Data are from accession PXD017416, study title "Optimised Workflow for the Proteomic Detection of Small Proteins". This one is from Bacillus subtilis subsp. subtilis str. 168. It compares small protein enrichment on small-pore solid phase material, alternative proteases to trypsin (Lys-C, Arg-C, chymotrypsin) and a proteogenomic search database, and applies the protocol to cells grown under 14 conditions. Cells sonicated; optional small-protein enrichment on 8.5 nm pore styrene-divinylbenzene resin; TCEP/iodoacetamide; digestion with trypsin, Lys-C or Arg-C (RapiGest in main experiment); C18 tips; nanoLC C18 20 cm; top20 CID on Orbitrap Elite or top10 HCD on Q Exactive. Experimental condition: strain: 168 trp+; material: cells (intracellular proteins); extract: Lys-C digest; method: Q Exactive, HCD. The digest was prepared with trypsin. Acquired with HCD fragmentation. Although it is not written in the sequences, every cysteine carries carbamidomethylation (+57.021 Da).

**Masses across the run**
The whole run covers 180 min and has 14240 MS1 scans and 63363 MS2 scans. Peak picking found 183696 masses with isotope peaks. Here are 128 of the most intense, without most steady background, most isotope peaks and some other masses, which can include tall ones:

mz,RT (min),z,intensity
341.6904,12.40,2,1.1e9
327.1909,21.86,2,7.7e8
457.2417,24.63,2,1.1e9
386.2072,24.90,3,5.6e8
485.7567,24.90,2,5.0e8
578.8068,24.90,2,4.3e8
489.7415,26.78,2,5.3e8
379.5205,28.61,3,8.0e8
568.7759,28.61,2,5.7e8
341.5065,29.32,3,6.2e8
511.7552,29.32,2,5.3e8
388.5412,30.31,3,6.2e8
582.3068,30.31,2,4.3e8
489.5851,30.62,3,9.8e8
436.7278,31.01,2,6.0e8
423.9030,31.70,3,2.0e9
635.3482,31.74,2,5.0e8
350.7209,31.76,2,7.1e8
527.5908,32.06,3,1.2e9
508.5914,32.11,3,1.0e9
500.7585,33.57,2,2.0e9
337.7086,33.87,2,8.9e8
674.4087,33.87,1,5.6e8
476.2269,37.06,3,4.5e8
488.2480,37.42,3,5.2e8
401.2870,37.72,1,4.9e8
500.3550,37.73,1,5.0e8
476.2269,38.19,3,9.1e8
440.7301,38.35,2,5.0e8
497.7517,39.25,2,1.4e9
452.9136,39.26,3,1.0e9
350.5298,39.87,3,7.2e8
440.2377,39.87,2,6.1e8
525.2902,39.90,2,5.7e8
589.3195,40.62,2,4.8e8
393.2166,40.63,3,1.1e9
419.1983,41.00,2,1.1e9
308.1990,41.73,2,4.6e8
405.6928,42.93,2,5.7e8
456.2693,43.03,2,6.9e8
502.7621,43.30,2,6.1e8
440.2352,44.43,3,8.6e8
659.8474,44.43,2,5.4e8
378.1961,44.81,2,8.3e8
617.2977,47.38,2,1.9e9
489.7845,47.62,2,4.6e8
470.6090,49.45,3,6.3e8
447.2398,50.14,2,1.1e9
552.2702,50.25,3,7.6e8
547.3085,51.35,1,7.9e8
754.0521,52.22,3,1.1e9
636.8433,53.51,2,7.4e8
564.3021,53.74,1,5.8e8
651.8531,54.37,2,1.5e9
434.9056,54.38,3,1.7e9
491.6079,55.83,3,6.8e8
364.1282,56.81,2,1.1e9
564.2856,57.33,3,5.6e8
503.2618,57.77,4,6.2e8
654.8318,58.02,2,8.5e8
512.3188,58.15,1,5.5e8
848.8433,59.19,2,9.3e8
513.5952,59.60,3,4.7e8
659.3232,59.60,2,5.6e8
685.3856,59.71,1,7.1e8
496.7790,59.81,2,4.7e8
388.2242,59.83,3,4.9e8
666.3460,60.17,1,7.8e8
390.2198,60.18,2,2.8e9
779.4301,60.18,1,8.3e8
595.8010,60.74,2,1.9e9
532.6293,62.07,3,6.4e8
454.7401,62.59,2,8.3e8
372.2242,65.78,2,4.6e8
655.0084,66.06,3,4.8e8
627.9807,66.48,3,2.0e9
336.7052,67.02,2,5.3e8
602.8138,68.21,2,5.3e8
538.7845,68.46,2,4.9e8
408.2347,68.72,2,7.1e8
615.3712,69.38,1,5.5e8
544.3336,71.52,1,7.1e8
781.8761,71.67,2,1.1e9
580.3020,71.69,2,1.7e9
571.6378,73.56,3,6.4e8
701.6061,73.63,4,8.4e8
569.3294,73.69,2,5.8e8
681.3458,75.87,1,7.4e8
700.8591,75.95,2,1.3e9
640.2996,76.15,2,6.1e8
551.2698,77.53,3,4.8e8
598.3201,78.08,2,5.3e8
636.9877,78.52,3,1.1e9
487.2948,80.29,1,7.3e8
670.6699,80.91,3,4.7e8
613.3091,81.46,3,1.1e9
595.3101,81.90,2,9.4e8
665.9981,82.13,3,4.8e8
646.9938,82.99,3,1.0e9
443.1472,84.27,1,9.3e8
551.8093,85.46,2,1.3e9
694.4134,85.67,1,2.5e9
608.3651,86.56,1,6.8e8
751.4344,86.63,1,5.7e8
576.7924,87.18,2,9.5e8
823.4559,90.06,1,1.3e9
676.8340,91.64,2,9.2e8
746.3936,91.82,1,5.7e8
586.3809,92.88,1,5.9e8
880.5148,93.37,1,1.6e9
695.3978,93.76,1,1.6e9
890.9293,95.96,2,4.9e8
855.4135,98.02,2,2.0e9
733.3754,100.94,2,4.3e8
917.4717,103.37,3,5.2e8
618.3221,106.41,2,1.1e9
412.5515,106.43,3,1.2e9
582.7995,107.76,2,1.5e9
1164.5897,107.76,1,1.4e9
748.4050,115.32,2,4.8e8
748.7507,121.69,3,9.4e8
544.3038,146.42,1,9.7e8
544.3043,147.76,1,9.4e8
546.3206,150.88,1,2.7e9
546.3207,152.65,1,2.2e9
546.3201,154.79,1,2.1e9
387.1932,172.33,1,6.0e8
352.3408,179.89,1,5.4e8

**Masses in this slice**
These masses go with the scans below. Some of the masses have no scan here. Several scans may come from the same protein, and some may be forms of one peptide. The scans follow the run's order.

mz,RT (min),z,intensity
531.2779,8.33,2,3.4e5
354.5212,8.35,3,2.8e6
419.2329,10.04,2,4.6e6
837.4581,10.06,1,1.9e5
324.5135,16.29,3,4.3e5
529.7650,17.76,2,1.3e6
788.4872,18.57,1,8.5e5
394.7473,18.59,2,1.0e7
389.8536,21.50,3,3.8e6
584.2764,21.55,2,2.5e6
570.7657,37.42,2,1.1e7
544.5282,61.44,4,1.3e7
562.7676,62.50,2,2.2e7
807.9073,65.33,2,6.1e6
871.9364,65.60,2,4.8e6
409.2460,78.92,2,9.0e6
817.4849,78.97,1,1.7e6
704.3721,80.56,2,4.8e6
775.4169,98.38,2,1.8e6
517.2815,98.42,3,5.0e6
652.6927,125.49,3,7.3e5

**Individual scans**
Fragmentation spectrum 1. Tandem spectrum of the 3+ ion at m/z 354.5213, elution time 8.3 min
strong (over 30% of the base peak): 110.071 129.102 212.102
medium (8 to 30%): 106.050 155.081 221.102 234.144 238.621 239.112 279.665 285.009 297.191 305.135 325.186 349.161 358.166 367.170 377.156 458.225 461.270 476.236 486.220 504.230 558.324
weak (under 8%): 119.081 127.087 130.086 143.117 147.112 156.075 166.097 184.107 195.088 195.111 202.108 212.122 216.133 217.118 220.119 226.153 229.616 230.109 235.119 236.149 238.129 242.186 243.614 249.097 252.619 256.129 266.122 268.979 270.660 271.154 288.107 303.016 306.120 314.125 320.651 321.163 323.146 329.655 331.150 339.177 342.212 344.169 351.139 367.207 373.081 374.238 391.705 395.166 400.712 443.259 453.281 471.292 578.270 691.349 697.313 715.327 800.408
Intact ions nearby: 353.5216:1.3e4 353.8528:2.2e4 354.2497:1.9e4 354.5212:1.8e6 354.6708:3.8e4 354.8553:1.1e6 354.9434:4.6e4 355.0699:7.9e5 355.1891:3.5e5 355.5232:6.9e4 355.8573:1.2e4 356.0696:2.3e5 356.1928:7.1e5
Sequences that fit:
  HTQHPGGLKS (99%)
Marked peaks:
106.050  y1
110.071  imm. H
127.087  internal-PG-CO
155.081  internal-PG
212.102  internal-PGG
216.133  y2-H2O
217.118  y2-NH3
221.102  b2-H2O
234.144  y2
235.119  internal-HP
238.129  internal-QH-CO
239.112  b2
242.186  internal-LK
243.614  b4-H2O^2
252.619  b4^2
266.122  internal-QH
270.660  y6-H2O^2
271.154  y6-NH3^2
279.665  y6^2
320.651  b6-H2O^2
325.186  internal-PGGL
329.655  b6^2
339.177  a3
349.161  b3-H2O
358.166  b7^2
367.170  b3
443.259  y5-H2O
453.281  internal-PGGLK
461.270  y5
476.236  a4
486.220  b4-H2O
504.230  b4
558.324  y6
697.313  b7-H2O
715.327  b7

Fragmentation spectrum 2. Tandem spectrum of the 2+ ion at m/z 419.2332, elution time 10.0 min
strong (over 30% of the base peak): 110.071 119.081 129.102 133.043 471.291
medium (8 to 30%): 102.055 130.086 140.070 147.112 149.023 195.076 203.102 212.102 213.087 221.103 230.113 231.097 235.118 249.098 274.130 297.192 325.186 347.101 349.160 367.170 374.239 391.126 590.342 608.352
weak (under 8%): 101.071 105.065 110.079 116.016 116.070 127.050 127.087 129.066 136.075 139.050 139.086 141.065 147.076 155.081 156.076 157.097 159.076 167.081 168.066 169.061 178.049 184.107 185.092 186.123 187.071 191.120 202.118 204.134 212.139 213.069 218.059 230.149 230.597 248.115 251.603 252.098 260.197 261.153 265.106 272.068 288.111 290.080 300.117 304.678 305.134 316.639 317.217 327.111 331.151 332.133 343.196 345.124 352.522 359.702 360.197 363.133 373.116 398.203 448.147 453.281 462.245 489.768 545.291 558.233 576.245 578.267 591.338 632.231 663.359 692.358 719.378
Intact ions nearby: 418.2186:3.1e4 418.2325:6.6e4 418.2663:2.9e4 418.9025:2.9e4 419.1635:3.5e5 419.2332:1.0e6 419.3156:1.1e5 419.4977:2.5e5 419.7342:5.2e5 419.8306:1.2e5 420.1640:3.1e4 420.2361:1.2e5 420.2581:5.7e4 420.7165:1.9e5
Sequences that fit:
  TQHPGGLK (99%)
Marked peaks:
101.071  imm. Q
110.071  imm. H
129.102  y1-H2O
130.086  y1-NH3
147.112  y1
202.118  a2
212.102  b2-H2O
213.087  b2-NH3
230.113  b2
260.197  y2
304.678  y6^2
317.217  y3
325.186  internal-PGGL
349.160  b3-H2O
360.197  y7-NH3^2
367.170  b3
374.239  y4
471.291  y5
578.267  b6
608.352  y6
719.378  y7-NH3

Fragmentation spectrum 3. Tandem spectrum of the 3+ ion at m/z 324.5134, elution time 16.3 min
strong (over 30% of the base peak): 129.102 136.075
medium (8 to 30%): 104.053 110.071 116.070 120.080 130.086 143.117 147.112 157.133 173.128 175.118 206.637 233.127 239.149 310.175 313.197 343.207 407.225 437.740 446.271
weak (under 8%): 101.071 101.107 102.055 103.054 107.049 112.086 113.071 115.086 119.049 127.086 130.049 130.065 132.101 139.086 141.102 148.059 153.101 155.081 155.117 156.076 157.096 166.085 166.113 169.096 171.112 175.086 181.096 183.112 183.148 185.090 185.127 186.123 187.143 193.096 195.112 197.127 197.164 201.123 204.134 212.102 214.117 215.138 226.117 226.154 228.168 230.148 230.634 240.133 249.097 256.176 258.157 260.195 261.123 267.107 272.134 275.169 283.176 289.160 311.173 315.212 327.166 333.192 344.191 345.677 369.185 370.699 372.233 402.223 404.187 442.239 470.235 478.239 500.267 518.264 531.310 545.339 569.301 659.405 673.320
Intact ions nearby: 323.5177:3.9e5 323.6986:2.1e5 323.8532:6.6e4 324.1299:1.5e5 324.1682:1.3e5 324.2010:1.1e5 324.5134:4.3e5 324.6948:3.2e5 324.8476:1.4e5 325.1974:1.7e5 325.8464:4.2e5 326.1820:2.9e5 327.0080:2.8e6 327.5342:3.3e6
Sequences that fit:
  PALTEERR (75%)
  anything else (25%)
Marked peaks:
102.055  imm. E
112.086  imm. R-NH3
141.102  a2
166.113  y2^2
169.096  b2
175.118  y1
230.634  y3^2
345.677  y5^2
402.223  y6^2
437.740  y7^2
673.320  y5-NH3

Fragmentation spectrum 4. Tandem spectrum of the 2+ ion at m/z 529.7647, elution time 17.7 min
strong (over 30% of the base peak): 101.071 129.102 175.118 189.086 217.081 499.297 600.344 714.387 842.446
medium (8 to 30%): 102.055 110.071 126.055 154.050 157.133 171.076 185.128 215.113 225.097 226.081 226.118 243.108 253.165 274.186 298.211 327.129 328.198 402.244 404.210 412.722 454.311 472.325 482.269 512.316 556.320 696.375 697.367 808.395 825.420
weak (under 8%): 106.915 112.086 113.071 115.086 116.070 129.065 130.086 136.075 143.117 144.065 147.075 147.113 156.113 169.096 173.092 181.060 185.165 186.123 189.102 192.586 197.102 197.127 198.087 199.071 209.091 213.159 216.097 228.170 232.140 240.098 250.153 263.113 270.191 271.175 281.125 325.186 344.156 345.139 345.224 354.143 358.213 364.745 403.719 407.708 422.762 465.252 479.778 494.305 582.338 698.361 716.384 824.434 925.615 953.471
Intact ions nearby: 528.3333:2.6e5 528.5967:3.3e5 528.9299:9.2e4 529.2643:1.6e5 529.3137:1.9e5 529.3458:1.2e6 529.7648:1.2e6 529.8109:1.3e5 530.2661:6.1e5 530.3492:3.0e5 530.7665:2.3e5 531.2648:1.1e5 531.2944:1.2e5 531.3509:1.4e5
Sequences that fit:
  SEQNTPQVR (99%)
Marked peaks:
101.071  imm. Q
102.055  imm. E
112.086  imm. R-NH3
175.118  y1
189.086  a2
198.087  internal-NT-H2O
199.071  b2-H2O
215.113  internal-QN-CO
216.097  internal-NT
217.081  b2
226.118  internal-PQ
243.108  internal-QN
250.153  y4^2
274.186  y2
325.186  internal-PQV
327.129  b3-H2O
344.156  internal-QNT
345.139  b3
402.244  y3
412.722  y7-H2O^2
482.269  y4-NH3
499.297  y4
582.338  y5-H2O
600.344  y5
696.375  y6-H2O
697.367  y6-NH3
714.387  y6
824.434  y7-H2O
825.420  y7-NH3
842.446  y7
953.471  y8-H2O

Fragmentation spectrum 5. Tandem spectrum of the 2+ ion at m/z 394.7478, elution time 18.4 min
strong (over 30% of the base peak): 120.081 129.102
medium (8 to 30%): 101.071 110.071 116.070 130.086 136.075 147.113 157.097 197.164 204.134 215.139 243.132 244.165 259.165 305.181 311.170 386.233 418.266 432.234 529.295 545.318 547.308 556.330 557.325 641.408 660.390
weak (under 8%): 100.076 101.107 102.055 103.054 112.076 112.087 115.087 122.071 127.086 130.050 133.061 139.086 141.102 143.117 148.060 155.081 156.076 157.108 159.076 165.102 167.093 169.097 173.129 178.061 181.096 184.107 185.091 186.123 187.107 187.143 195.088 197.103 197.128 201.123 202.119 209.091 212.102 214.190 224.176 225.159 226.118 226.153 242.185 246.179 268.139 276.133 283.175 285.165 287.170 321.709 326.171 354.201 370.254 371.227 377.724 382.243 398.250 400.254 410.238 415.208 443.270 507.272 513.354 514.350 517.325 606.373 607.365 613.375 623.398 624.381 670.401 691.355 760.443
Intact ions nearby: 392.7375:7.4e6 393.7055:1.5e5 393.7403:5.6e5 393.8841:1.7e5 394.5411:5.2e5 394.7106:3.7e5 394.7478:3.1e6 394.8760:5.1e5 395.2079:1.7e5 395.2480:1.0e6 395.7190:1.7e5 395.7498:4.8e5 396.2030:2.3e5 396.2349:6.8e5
Sequences that fit:
  KIELTGK (99%)
Marked peaks:
101.107  a1
102.055  imm. E
129.102  y1-H2O
130.086  y1-NH3
147.113  y1
186.123  y2-H2O
187.107  y2-NH3
201.123  y4-NH3^2
204.134  y2
214.190  a2
224.176  b2-H2O
225.159  b2-NH3
242.185  b2
287.170  y3-H2O
305.181  y3
354.201  b3-NH3
371.227  b3
386.233  parent-NH3^2
400.254  y4-H2O
418.266  y4
529.295  y5-H2O
547.308  y5
660.390  y6

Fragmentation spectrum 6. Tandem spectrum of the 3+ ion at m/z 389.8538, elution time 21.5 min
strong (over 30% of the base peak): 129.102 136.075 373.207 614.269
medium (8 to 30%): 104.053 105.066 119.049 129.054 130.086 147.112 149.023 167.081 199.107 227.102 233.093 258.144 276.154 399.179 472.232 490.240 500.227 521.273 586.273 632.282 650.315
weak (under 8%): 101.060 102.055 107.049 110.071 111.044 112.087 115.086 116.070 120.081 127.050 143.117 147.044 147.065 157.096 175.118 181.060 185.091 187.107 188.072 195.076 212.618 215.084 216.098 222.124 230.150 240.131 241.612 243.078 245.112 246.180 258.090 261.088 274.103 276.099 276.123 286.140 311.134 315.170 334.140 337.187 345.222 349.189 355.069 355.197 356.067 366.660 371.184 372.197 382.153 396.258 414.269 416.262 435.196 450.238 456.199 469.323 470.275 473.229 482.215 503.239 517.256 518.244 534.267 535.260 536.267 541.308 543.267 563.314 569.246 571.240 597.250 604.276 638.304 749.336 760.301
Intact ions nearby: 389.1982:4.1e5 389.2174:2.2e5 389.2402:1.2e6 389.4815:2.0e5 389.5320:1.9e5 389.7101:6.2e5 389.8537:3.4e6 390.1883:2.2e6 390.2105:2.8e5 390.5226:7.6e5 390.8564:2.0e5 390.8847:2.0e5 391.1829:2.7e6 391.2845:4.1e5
Sequences that fit:
  EMRTNYPEK (99%)
Marked peaks:
102.055  a1
104.053  imm. M
112.087  imm. R-NH3
129.102  y1-H2O
130.086  y1-NH3
136.075  imm. Y
147.112  y1
187.107  y3^2
199.107  internal-PE-CO
216.098  internal-TN
227.102  internal-PE
233.093  a2
243.078  b2-H2O
258.144  y2-H2O
261.088  b2
276.154  y2
355.197  y3-H2O
372.197  internal-RTN
373.207  y3
399.179  b3-H2O
490.240  a4
500.227  b4-H2O
503.239  internal-MRTN
518.244  b4
535.260  internal-RTNY
536.267  y4
614.269  b5-H2O
632.282  b5
650.315  y5

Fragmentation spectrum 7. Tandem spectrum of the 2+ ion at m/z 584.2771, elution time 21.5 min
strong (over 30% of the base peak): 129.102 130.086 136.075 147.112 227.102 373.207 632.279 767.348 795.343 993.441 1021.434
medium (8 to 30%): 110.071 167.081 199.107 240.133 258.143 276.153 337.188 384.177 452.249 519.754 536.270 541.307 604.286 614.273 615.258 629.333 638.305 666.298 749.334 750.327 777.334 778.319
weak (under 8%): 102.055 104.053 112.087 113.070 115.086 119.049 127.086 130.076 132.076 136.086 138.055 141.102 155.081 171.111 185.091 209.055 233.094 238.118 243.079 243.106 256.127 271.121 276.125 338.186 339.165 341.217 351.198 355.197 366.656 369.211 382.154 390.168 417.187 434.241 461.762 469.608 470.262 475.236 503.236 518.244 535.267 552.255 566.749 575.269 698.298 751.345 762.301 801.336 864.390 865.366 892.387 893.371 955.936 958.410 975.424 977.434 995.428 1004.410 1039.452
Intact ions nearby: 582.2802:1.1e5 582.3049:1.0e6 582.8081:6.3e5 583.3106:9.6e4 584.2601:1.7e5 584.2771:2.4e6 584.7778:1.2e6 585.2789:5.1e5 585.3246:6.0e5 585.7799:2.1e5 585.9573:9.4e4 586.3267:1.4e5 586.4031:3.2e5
Same neutral mass as scan 6, at another charge and at about the same time. The peaks in common include that scan's b4, b5, y1, y2, y3 and y4.
Sequences that fit:
  EMRTNYPEK (99%)
Marked peaks:
102.055  a1
104.053  imm. M
112.087  imm. R-NH3
129.102  y1-H2O
130.086  y1-NH3
136.075  imm. Y
147.112  y1
199.107  internal-PE-CO
227.102  internal-PE
233.094  a2
243.079  b2-H2O
258.143  y2-H2O
276.153  y2
355.197  y3-H2O
373.207  y3
390.168  internal-YPE
417.187  b3
503.236  internal-MRTN
518.244  b4
519.754  y8^2
536.270  y4
575.269  parent-H2O^2
604.286  a5
614.273  b5-H2O
615.258  b5-NH3
632.279  b5
767.348  a6
777.334  b6-H2O
778.319  b6-NH3
795.343  b6
892.387  b7
993.441  a8
1004.410  b8-NH3
1021.434  b8

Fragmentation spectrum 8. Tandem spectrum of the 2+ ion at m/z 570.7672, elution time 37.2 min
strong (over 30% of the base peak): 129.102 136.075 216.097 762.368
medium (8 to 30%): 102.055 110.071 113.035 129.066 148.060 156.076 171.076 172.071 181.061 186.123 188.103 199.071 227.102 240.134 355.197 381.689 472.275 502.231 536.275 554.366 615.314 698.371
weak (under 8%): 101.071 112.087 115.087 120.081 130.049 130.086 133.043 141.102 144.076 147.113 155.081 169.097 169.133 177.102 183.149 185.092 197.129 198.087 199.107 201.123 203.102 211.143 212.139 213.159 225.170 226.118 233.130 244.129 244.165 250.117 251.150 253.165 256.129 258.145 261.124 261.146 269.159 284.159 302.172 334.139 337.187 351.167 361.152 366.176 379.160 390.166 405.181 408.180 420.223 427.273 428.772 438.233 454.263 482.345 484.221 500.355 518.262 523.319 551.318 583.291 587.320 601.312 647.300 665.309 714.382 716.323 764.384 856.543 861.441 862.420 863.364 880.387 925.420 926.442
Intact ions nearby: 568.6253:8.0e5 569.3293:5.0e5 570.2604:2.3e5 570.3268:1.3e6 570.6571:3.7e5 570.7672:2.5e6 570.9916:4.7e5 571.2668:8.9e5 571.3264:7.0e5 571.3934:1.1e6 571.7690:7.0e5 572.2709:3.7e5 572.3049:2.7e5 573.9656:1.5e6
Sequences that fit:
  TNYPEKM[Oxidation]LE (99%)
Marked peaks:
102.055  imm. E
130.049  y1-H2O
136.075  imm. Y
148.060  y1
188.103  a2
198.087  b2-H2O
199.071  b2-NH3
216.097  b2
261.146  y2
337.187  internal-PEK-H2O
351.167  a3
355.197  internal-PEK
361.152  b3-H2O
379.160  b3
381.689  y6^2
390.166  y3-H2O
405.181  internal-EKM[Oxidation]
408.180  y3
472.275  y4-CH4SO
502.231  internal-PEKM[Oxidation]
518.262  y4-H2O
536.275  y4
615.314  internal-PEKM[Oxidation]L
647.300  y5-H2O
665.309  y5
698.371  y6-CH4SO
716.323  b6-NH3
762.368  y6
863.364  b7-NH3
880.387  b7
925.420  y7

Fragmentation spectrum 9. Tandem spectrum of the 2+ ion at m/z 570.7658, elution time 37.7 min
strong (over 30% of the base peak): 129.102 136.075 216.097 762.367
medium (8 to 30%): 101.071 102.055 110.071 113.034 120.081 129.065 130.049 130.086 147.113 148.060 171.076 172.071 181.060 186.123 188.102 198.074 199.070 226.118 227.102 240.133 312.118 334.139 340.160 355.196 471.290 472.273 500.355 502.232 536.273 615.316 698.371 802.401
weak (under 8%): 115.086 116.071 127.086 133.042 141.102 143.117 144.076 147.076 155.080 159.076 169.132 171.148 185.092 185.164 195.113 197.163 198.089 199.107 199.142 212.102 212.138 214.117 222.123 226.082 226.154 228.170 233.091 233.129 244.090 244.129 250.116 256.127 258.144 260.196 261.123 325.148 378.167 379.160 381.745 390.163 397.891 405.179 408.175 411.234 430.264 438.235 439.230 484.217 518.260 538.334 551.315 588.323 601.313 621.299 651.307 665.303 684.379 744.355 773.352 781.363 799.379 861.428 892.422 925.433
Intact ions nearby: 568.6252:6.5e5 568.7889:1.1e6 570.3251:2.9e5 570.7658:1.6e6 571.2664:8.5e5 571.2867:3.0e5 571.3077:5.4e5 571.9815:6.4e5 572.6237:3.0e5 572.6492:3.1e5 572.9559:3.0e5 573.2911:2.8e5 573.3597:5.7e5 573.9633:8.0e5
The same precursor as scan 8. The peaks in common include that scan's b2, b3, y1, y3, y4, y6 and y7.
Sequences that fit:
  TNYPEKM[Oxidation]LE (99%)
Marked peaks:
102.055  imm. E
130.049  y1-H2O
136.075  imm. Y
148.060  y1
188.102  a2
198.089  b2-H2O
199.070  b2-NH3
216.097  b2
355.196  internal-PEK
379.160  b3
390.163  y3-H2O
405.179  internal-EKM[Oxidation]
408.175  y3
472.273  y4-CH4SO
502.232  internal-PEKM[Oxidation]
518.260  y4-H2O
536.273  y4
601.313  y5-CH4SO
615.316  internal-PEKM[Oxidation]L
698.371  y6-CH4SO
744.355  y6-H2O
762.367  y6
861.428  y7-CH4SO
925.433  y7

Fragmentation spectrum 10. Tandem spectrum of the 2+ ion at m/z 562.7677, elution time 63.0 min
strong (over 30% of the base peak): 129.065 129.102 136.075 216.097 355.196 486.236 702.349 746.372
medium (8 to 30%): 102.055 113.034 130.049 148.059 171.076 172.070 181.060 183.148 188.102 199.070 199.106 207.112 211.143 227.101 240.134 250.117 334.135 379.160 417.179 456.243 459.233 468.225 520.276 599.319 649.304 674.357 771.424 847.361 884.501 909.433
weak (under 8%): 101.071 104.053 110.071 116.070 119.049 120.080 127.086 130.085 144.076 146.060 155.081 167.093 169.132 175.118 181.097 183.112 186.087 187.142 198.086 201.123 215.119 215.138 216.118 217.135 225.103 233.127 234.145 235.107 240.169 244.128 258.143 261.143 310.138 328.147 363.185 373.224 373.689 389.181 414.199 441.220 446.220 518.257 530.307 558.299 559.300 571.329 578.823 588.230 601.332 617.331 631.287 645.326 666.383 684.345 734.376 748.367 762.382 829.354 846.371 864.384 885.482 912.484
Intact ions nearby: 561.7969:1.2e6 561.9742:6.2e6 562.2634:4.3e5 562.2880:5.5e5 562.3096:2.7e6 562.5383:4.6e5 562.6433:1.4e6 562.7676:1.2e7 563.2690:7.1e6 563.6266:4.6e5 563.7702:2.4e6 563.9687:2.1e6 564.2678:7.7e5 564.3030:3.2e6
Against scan 9, this peptide measures about 16.00 Da lighter. Recurring here: that scan's b2, b3 and y1. Shifted by that mass: that scan's y4 to 520.276, y6 to 746.372, y7 to 909.433.
Sequences that fit:
  TNYPEKMLE (95%)
Marked peaks:
102.055  imm. E
104.053  imm. M
130.049  y1-H2O
136.075  imm. Y
148.059  y1
188.102  a2
198.086  b2-H2O
199.070  b2-NH3
216.097  b2
261.143  y2
355.196  internal-PEK
373.224  internal-KML
373.689  y6^2
379.160  b3
389.181  internal-EKM
446.220  y7-H2O^2
486.236  internal-PEKM
518.257  internal-YPEK
520.276  y4
588.230  b5-NH3
599.319  internal-PEKML
746.372  y6
846.371  b7-H2O
847.361  b7-NH3
864.384  b7
909.433  y7

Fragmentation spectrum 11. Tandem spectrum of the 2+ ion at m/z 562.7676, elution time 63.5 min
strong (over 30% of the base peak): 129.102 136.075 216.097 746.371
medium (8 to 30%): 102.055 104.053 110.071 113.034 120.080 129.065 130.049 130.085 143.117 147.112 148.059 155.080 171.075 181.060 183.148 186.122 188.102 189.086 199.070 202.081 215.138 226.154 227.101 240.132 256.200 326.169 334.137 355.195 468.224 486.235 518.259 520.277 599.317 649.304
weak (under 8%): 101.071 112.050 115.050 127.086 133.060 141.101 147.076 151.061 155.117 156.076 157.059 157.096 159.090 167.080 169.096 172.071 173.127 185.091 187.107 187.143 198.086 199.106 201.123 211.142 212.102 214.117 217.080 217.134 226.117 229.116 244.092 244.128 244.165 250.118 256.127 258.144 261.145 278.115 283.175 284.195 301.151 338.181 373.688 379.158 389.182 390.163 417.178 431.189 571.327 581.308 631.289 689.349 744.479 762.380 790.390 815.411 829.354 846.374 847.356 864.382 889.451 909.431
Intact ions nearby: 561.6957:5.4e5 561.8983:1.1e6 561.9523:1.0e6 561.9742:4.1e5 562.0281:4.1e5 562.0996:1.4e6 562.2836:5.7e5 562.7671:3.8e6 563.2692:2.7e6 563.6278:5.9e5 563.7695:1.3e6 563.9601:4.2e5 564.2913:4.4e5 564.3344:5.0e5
The same precursor as scan 10. Shared peaks include that scan's b3, b7, y1, y2, y4, y6, y6^2 and y7.
Sequences that fit:
  TNYPEKMLE (98%)
Marked peaks:
102.055  imm. E
104.053  imm. M
130.049  y1-H2O
136.075  imm. Y
148.059  y1
188.102  a2
198.086  b2-H2O
199.070  b2-NH3
216.097  b2
261.145  y2
355.195  internal-PEK
373.688  y6^2
379.158  b3
389.182  internal-EKM
390.163  internal-YPE
486.235  internal-PEKM
518.259  internal-YPEK
520.277  y4
599.317  internal-PEKML
746.371  y6
846.374  b7-H2O
847.356  b7-NH3
864.382  b7
909.431  y7

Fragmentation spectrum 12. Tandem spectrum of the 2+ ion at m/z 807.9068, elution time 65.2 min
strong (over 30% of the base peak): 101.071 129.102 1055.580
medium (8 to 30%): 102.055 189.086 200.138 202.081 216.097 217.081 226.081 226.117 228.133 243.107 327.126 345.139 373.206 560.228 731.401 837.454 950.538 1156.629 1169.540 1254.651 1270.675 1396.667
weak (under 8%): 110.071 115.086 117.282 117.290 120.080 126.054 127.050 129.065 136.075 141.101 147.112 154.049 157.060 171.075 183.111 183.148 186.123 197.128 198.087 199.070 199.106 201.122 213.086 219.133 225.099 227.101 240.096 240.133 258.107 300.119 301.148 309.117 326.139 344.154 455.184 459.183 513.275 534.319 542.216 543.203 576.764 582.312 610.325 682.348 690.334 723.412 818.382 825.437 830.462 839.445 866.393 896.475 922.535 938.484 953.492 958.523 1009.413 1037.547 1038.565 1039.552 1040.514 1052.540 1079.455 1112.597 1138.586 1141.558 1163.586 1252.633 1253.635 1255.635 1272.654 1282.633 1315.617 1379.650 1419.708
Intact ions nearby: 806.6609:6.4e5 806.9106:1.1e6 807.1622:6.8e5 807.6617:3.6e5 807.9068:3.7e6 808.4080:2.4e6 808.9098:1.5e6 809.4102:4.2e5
Against scan 4, the neutral mass is about 556.28 Da heavier. Shared peaks include scan 4's b2 and b3. Shifted by that mass: that scan's y1 to 731.401 (y6 here), y2 to 830.462 (y7 here), y3 to 958.523 (y8 here), y4 to 1055.580 (y9 here), y5 to 1156.629 (y10 here).
Sequences that fit:
  SEQNTPQVREINIS (99%)
Marked peaks:
101.071  imm. Q
102.055  imm. E
189.086  a2
198.087  internal-NT-H2O
199.070  b2-H2O
199.106  internal-TP
200.138  internal-QV-CO
201.122  y2-H2O
216.097  internal-NT
217.081  b2
219.133  y2
226.117  internal-PQ
228.133  internal-QV
240.096  internal-EQ-H2O
243.107  internal-QN
258.107  internal-EQ
327.126  b3-H2O
344.154  internal-QNT
345.139  b3
459.183  b4
513.275  internal-QVRE
542.216  b5-H2O
543.203  b5-NH3
560.228  b5
576.764  b10-NH3^2
610.325  internal-PQVRE
690.334  b12-NH3^2
723.412  internal-PQVREI
731.401  y6
830.462  y7
866.393  b8-H2O
958.523  y8
1038.565  y9-NH3
1040.514  b9
1055.580  y9
1141.558  a10
1156.629  y10
1169.540  b10
1253.635  y11-NH3
1270.675  y11
1282.633  b11
1379.650  b12-NH3
1396.667  b12

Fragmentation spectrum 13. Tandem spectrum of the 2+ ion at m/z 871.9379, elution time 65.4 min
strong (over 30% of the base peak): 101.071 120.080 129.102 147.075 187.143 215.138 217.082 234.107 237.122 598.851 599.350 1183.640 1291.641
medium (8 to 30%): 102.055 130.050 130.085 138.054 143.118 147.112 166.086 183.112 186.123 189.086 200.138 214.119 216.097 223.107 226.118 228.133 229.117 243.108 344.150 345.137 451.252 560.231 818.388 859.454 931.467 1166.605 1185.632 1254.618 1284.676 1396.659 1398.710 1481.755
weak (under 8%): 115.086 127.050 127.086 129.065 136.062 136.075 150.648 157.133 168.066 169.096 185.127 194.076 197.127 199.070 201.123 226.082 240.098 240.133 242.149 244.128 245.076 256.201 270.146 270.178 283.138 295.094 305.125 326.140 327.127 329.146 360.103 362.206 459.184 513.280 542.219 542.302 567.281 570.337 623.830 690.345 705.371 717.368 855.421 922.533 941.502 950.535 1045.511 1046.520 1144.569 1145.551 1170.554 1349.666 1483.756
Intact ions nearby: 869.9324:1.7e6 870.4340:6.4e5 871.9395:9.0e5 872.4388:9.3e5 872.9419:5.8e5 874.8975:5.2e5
Against scan 12, the neutral mass is about 128.06 Da heavier. Recurring here: scan 12's b2, b3, b4, b5 and b12. Shifted by that mass: scan 12's y6 to 859.454 (y7 here), y9 to 1183.640 (y10 here), y10 to 1284.676 (y11 here), y11 to 1398.710 (y12 here).
Sequences that fit:
  SEQNTPQVREINISQ (99%)
Marked peaks:
101.071  imm. Q
102.055  imm. E
129.065  y1-H2O
130.050  y1-NH3
147.075  y1
189.086  a2
199.070  b2-H2O
216.097  y2-H2O
217.082  b2
234.107  y2
327.127  b3-H2O
345.137  b3
459.184  b4
542.219  b5-H2O
560.231  b5
690.345  b12-NH3^2
859.454  y7
941.502  y8-NH3
1166.605  y10-NH3
1183.640  y10
1284.676  y11
1396.659  b12
1398.710  y12

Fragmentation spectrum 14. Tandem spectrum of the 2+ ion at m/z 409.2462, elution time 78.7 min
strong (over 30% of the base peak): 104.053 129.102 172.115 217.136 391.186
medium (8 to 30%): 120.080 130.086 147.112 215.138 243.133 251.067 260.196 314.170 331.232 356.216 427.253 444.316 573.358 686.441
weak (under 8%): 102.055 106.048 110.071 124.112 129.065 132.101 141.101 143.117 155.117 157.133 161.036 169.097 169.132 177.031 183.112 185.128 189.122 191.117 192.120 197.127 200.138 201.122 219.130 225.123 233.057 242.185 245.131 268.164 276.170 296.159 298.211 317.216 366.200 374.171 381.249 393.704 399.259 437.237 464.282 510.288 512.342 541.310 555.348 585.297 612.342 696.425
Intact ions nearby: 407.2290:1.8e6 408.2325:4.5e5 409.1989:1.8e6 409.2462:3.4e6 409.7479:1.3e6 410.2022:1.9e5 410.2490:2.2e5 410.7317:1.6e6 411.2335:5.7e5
Sequences that fit:
  MLELAIK (99%)
Marked peaks:
102.055  imm. E
104.053  imm. M
129.102  y1-H2O
130.086  y1-NH3
147.112  y1
217.136  a2
242.185  y2-H2O
245.131  b2
260.196  y2
296.159  internal-ELA-H2O
298.211  internal-LAI
314.170  internal-ELA
331.232  y3
356.216  internal-LEL
374.171  b3
427.253  internal-LELA
444.316  y4
555.348  y5-H2O
573.358  y5
686.441  y6

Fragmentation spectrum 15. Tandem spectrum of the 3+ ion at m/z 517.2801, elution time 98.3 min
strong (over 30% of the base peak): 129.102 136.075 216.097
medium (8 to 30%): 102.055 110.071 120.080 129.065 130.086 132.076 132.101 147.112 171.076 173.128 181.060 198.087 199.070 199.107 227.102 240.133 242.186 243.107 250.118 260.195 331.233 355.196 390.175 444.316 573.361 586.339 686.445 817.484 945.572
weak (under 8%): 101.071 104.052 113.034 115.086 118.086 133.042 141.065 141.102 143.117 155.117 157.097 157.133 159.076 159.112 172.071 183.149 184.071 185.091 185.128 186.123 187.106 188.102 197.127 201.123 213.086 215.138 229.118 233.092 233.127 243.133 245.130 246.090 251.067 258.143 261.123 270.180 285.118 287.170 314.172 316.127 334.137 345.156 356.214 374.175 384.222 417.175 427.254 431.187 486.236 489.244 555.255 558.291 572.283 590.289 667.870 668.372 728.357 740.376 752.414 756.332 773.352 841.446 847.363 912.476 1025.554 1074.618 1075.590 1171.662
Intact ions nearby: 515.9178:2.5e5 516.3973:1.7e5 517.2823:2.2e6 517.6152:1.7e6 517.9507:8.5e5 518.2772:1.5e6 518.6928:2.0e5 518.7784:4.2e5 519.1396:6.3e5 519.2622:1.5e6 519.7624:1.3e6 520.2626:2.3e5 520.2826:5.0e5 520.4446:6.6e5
Compared with scan 10, this peptide measures about 425.30 Da heavier. Recurring here: that scan's b2. Moved by the same mass, divided by the ion's charge: that scan's y1 to 573.361 (y5 here), y2 to 686.445 (y6 here), y4 to 945.572 (y8 here), y6 to 1171.662 (y10 here), y6^2 to 586.339 (y10^2 here).
Sequences that fit:
  TNYPEKMLELAIK (99%)
Marked peaks:
102.055  imm. E
104.052  imm. M
129.102  y1-H2O
130.086  y1-NH3
136.075  imm. Y
147.112  y1
188.102  a2
198.087  b2-H2O
199.070  b2-NH3
216.097  b2
242.186  y2-H2O
260.195  y2
314.172  internal-ELA
331.233  y3
355.196  internal-PEK
356.214  internal-LEL
374.175  internal-MLE
427.254  internal-LELA
444.316  y4
486.236  internal-PEKM
489.244  b8^2
573.361  y5
586.339  y10^2
667.870  y11^2
686.445  y6
728.357  internal-PEKMLE
817.484  y7
847.363  b7-NH3
945.572  y8
1074.618  y9
1171.662  y10

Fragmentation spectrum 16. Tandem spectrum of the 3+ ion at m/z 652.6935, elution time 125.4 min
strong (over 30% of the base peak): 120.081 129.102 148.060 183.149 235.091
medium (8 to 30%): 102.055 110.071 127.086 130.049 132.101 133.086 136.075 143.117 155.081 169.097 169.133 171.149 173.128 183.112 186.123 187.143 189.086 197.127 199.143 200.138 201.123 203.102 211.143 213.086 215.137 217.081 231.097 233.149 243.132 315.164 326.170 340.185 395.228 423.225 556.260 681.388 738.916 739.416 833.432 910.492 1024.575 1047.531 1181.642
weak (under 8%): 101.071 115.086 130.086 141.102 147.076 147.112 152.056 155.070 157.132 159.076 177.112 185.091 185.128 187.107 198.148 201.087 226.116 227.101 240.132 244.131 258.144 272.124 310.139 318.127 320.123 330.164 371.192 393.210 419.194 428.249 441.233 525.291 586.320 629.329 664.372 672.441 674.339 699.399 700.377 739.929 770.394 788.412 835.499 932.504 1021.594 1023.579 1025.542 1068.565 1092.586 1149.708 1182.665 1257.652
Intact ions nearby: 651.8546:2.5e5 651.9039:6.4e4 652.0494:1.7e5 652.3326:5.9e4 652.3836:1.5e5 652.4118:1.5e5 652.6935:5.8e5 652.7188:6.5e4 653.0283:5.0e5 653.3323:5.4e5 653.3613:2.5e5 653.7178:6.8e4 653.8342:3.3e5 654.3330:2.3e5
Sequences that fit:
  GKELLSAPLDVVRTELSE (99%)
Marked peaks:
102.055  imm. E
130.049  y1-H2O
148.060  y1
169.097  b2-NH3
186.123  b2
217.081  y2-H2O
235.091  y2
315.164  b3
326.170  internal-PLD
330.164  y3-H2O
428.249  b4
629.329  y11^2
681.388  b7-H2O
699.399  b7
833.432  y7
932.504  y8
1024.575  b10
1047.531  y9
1257.652  y11

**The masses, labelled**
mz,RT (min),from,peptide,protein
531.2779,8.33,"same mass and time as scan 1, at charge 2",HTQHPGGLKS,rplM
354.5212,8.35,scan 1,HTQHPGGLKS,rplM
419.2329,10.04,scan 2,TQHPGGLK,rplM
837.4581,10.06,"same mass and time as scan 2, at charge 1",TQHPGGLK,rplM
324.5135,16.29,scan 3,PALTEERR (uncertain),"frr, if the peptide is right"
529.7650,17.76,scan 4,SEQNTPQVR,gyrA
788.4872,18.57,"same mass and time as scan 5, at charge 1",KIELTGK,rplM
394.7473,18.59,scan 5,KIELTGK,rplM
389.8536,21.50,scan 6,EMRTNYPEK,rplM
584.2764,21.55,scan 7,EMRTNYPEK,rplM
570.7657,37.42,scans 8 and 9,TNYPEKM[Oxidation]LE,rplM
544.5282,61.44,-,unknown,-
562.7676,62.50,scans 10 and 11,TNYPEKMLE,rplM
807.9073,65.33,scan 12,SEQNTPQVREINIS,gyrA
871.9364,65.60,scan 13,SEQNTPQVREINISQ,gyrA
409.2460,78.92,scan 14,MLELAIK,rplM
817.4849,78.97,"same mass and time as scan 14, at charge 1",MLELAIK,rplM
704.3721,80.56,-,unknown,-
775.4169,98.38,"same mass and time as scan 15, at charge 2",TNYPEKMLELAIK,rplM
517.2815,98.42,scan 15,TNYPEKMLELAIK,rplM
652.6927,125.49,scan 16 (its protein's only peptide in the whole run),GKELLSAPLDVVRTELSE,ycnE (rests on one peptide)

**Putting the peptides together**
- Scans 1, 2, 5, 6, 7, 8, 9, 10, 11, 14 and 15: 7 peptides of Large ribosomal subunit protein uL13 (rplM, P70974). These scans cover residues 62-68, 78-87 and 92-107 of its 145 residues.
- Scans 4, 12 and 13: 3 peptides of DNA gyrase subunit A (gyrA, P05653). These scans cover residues 2-16 of its 821 residues.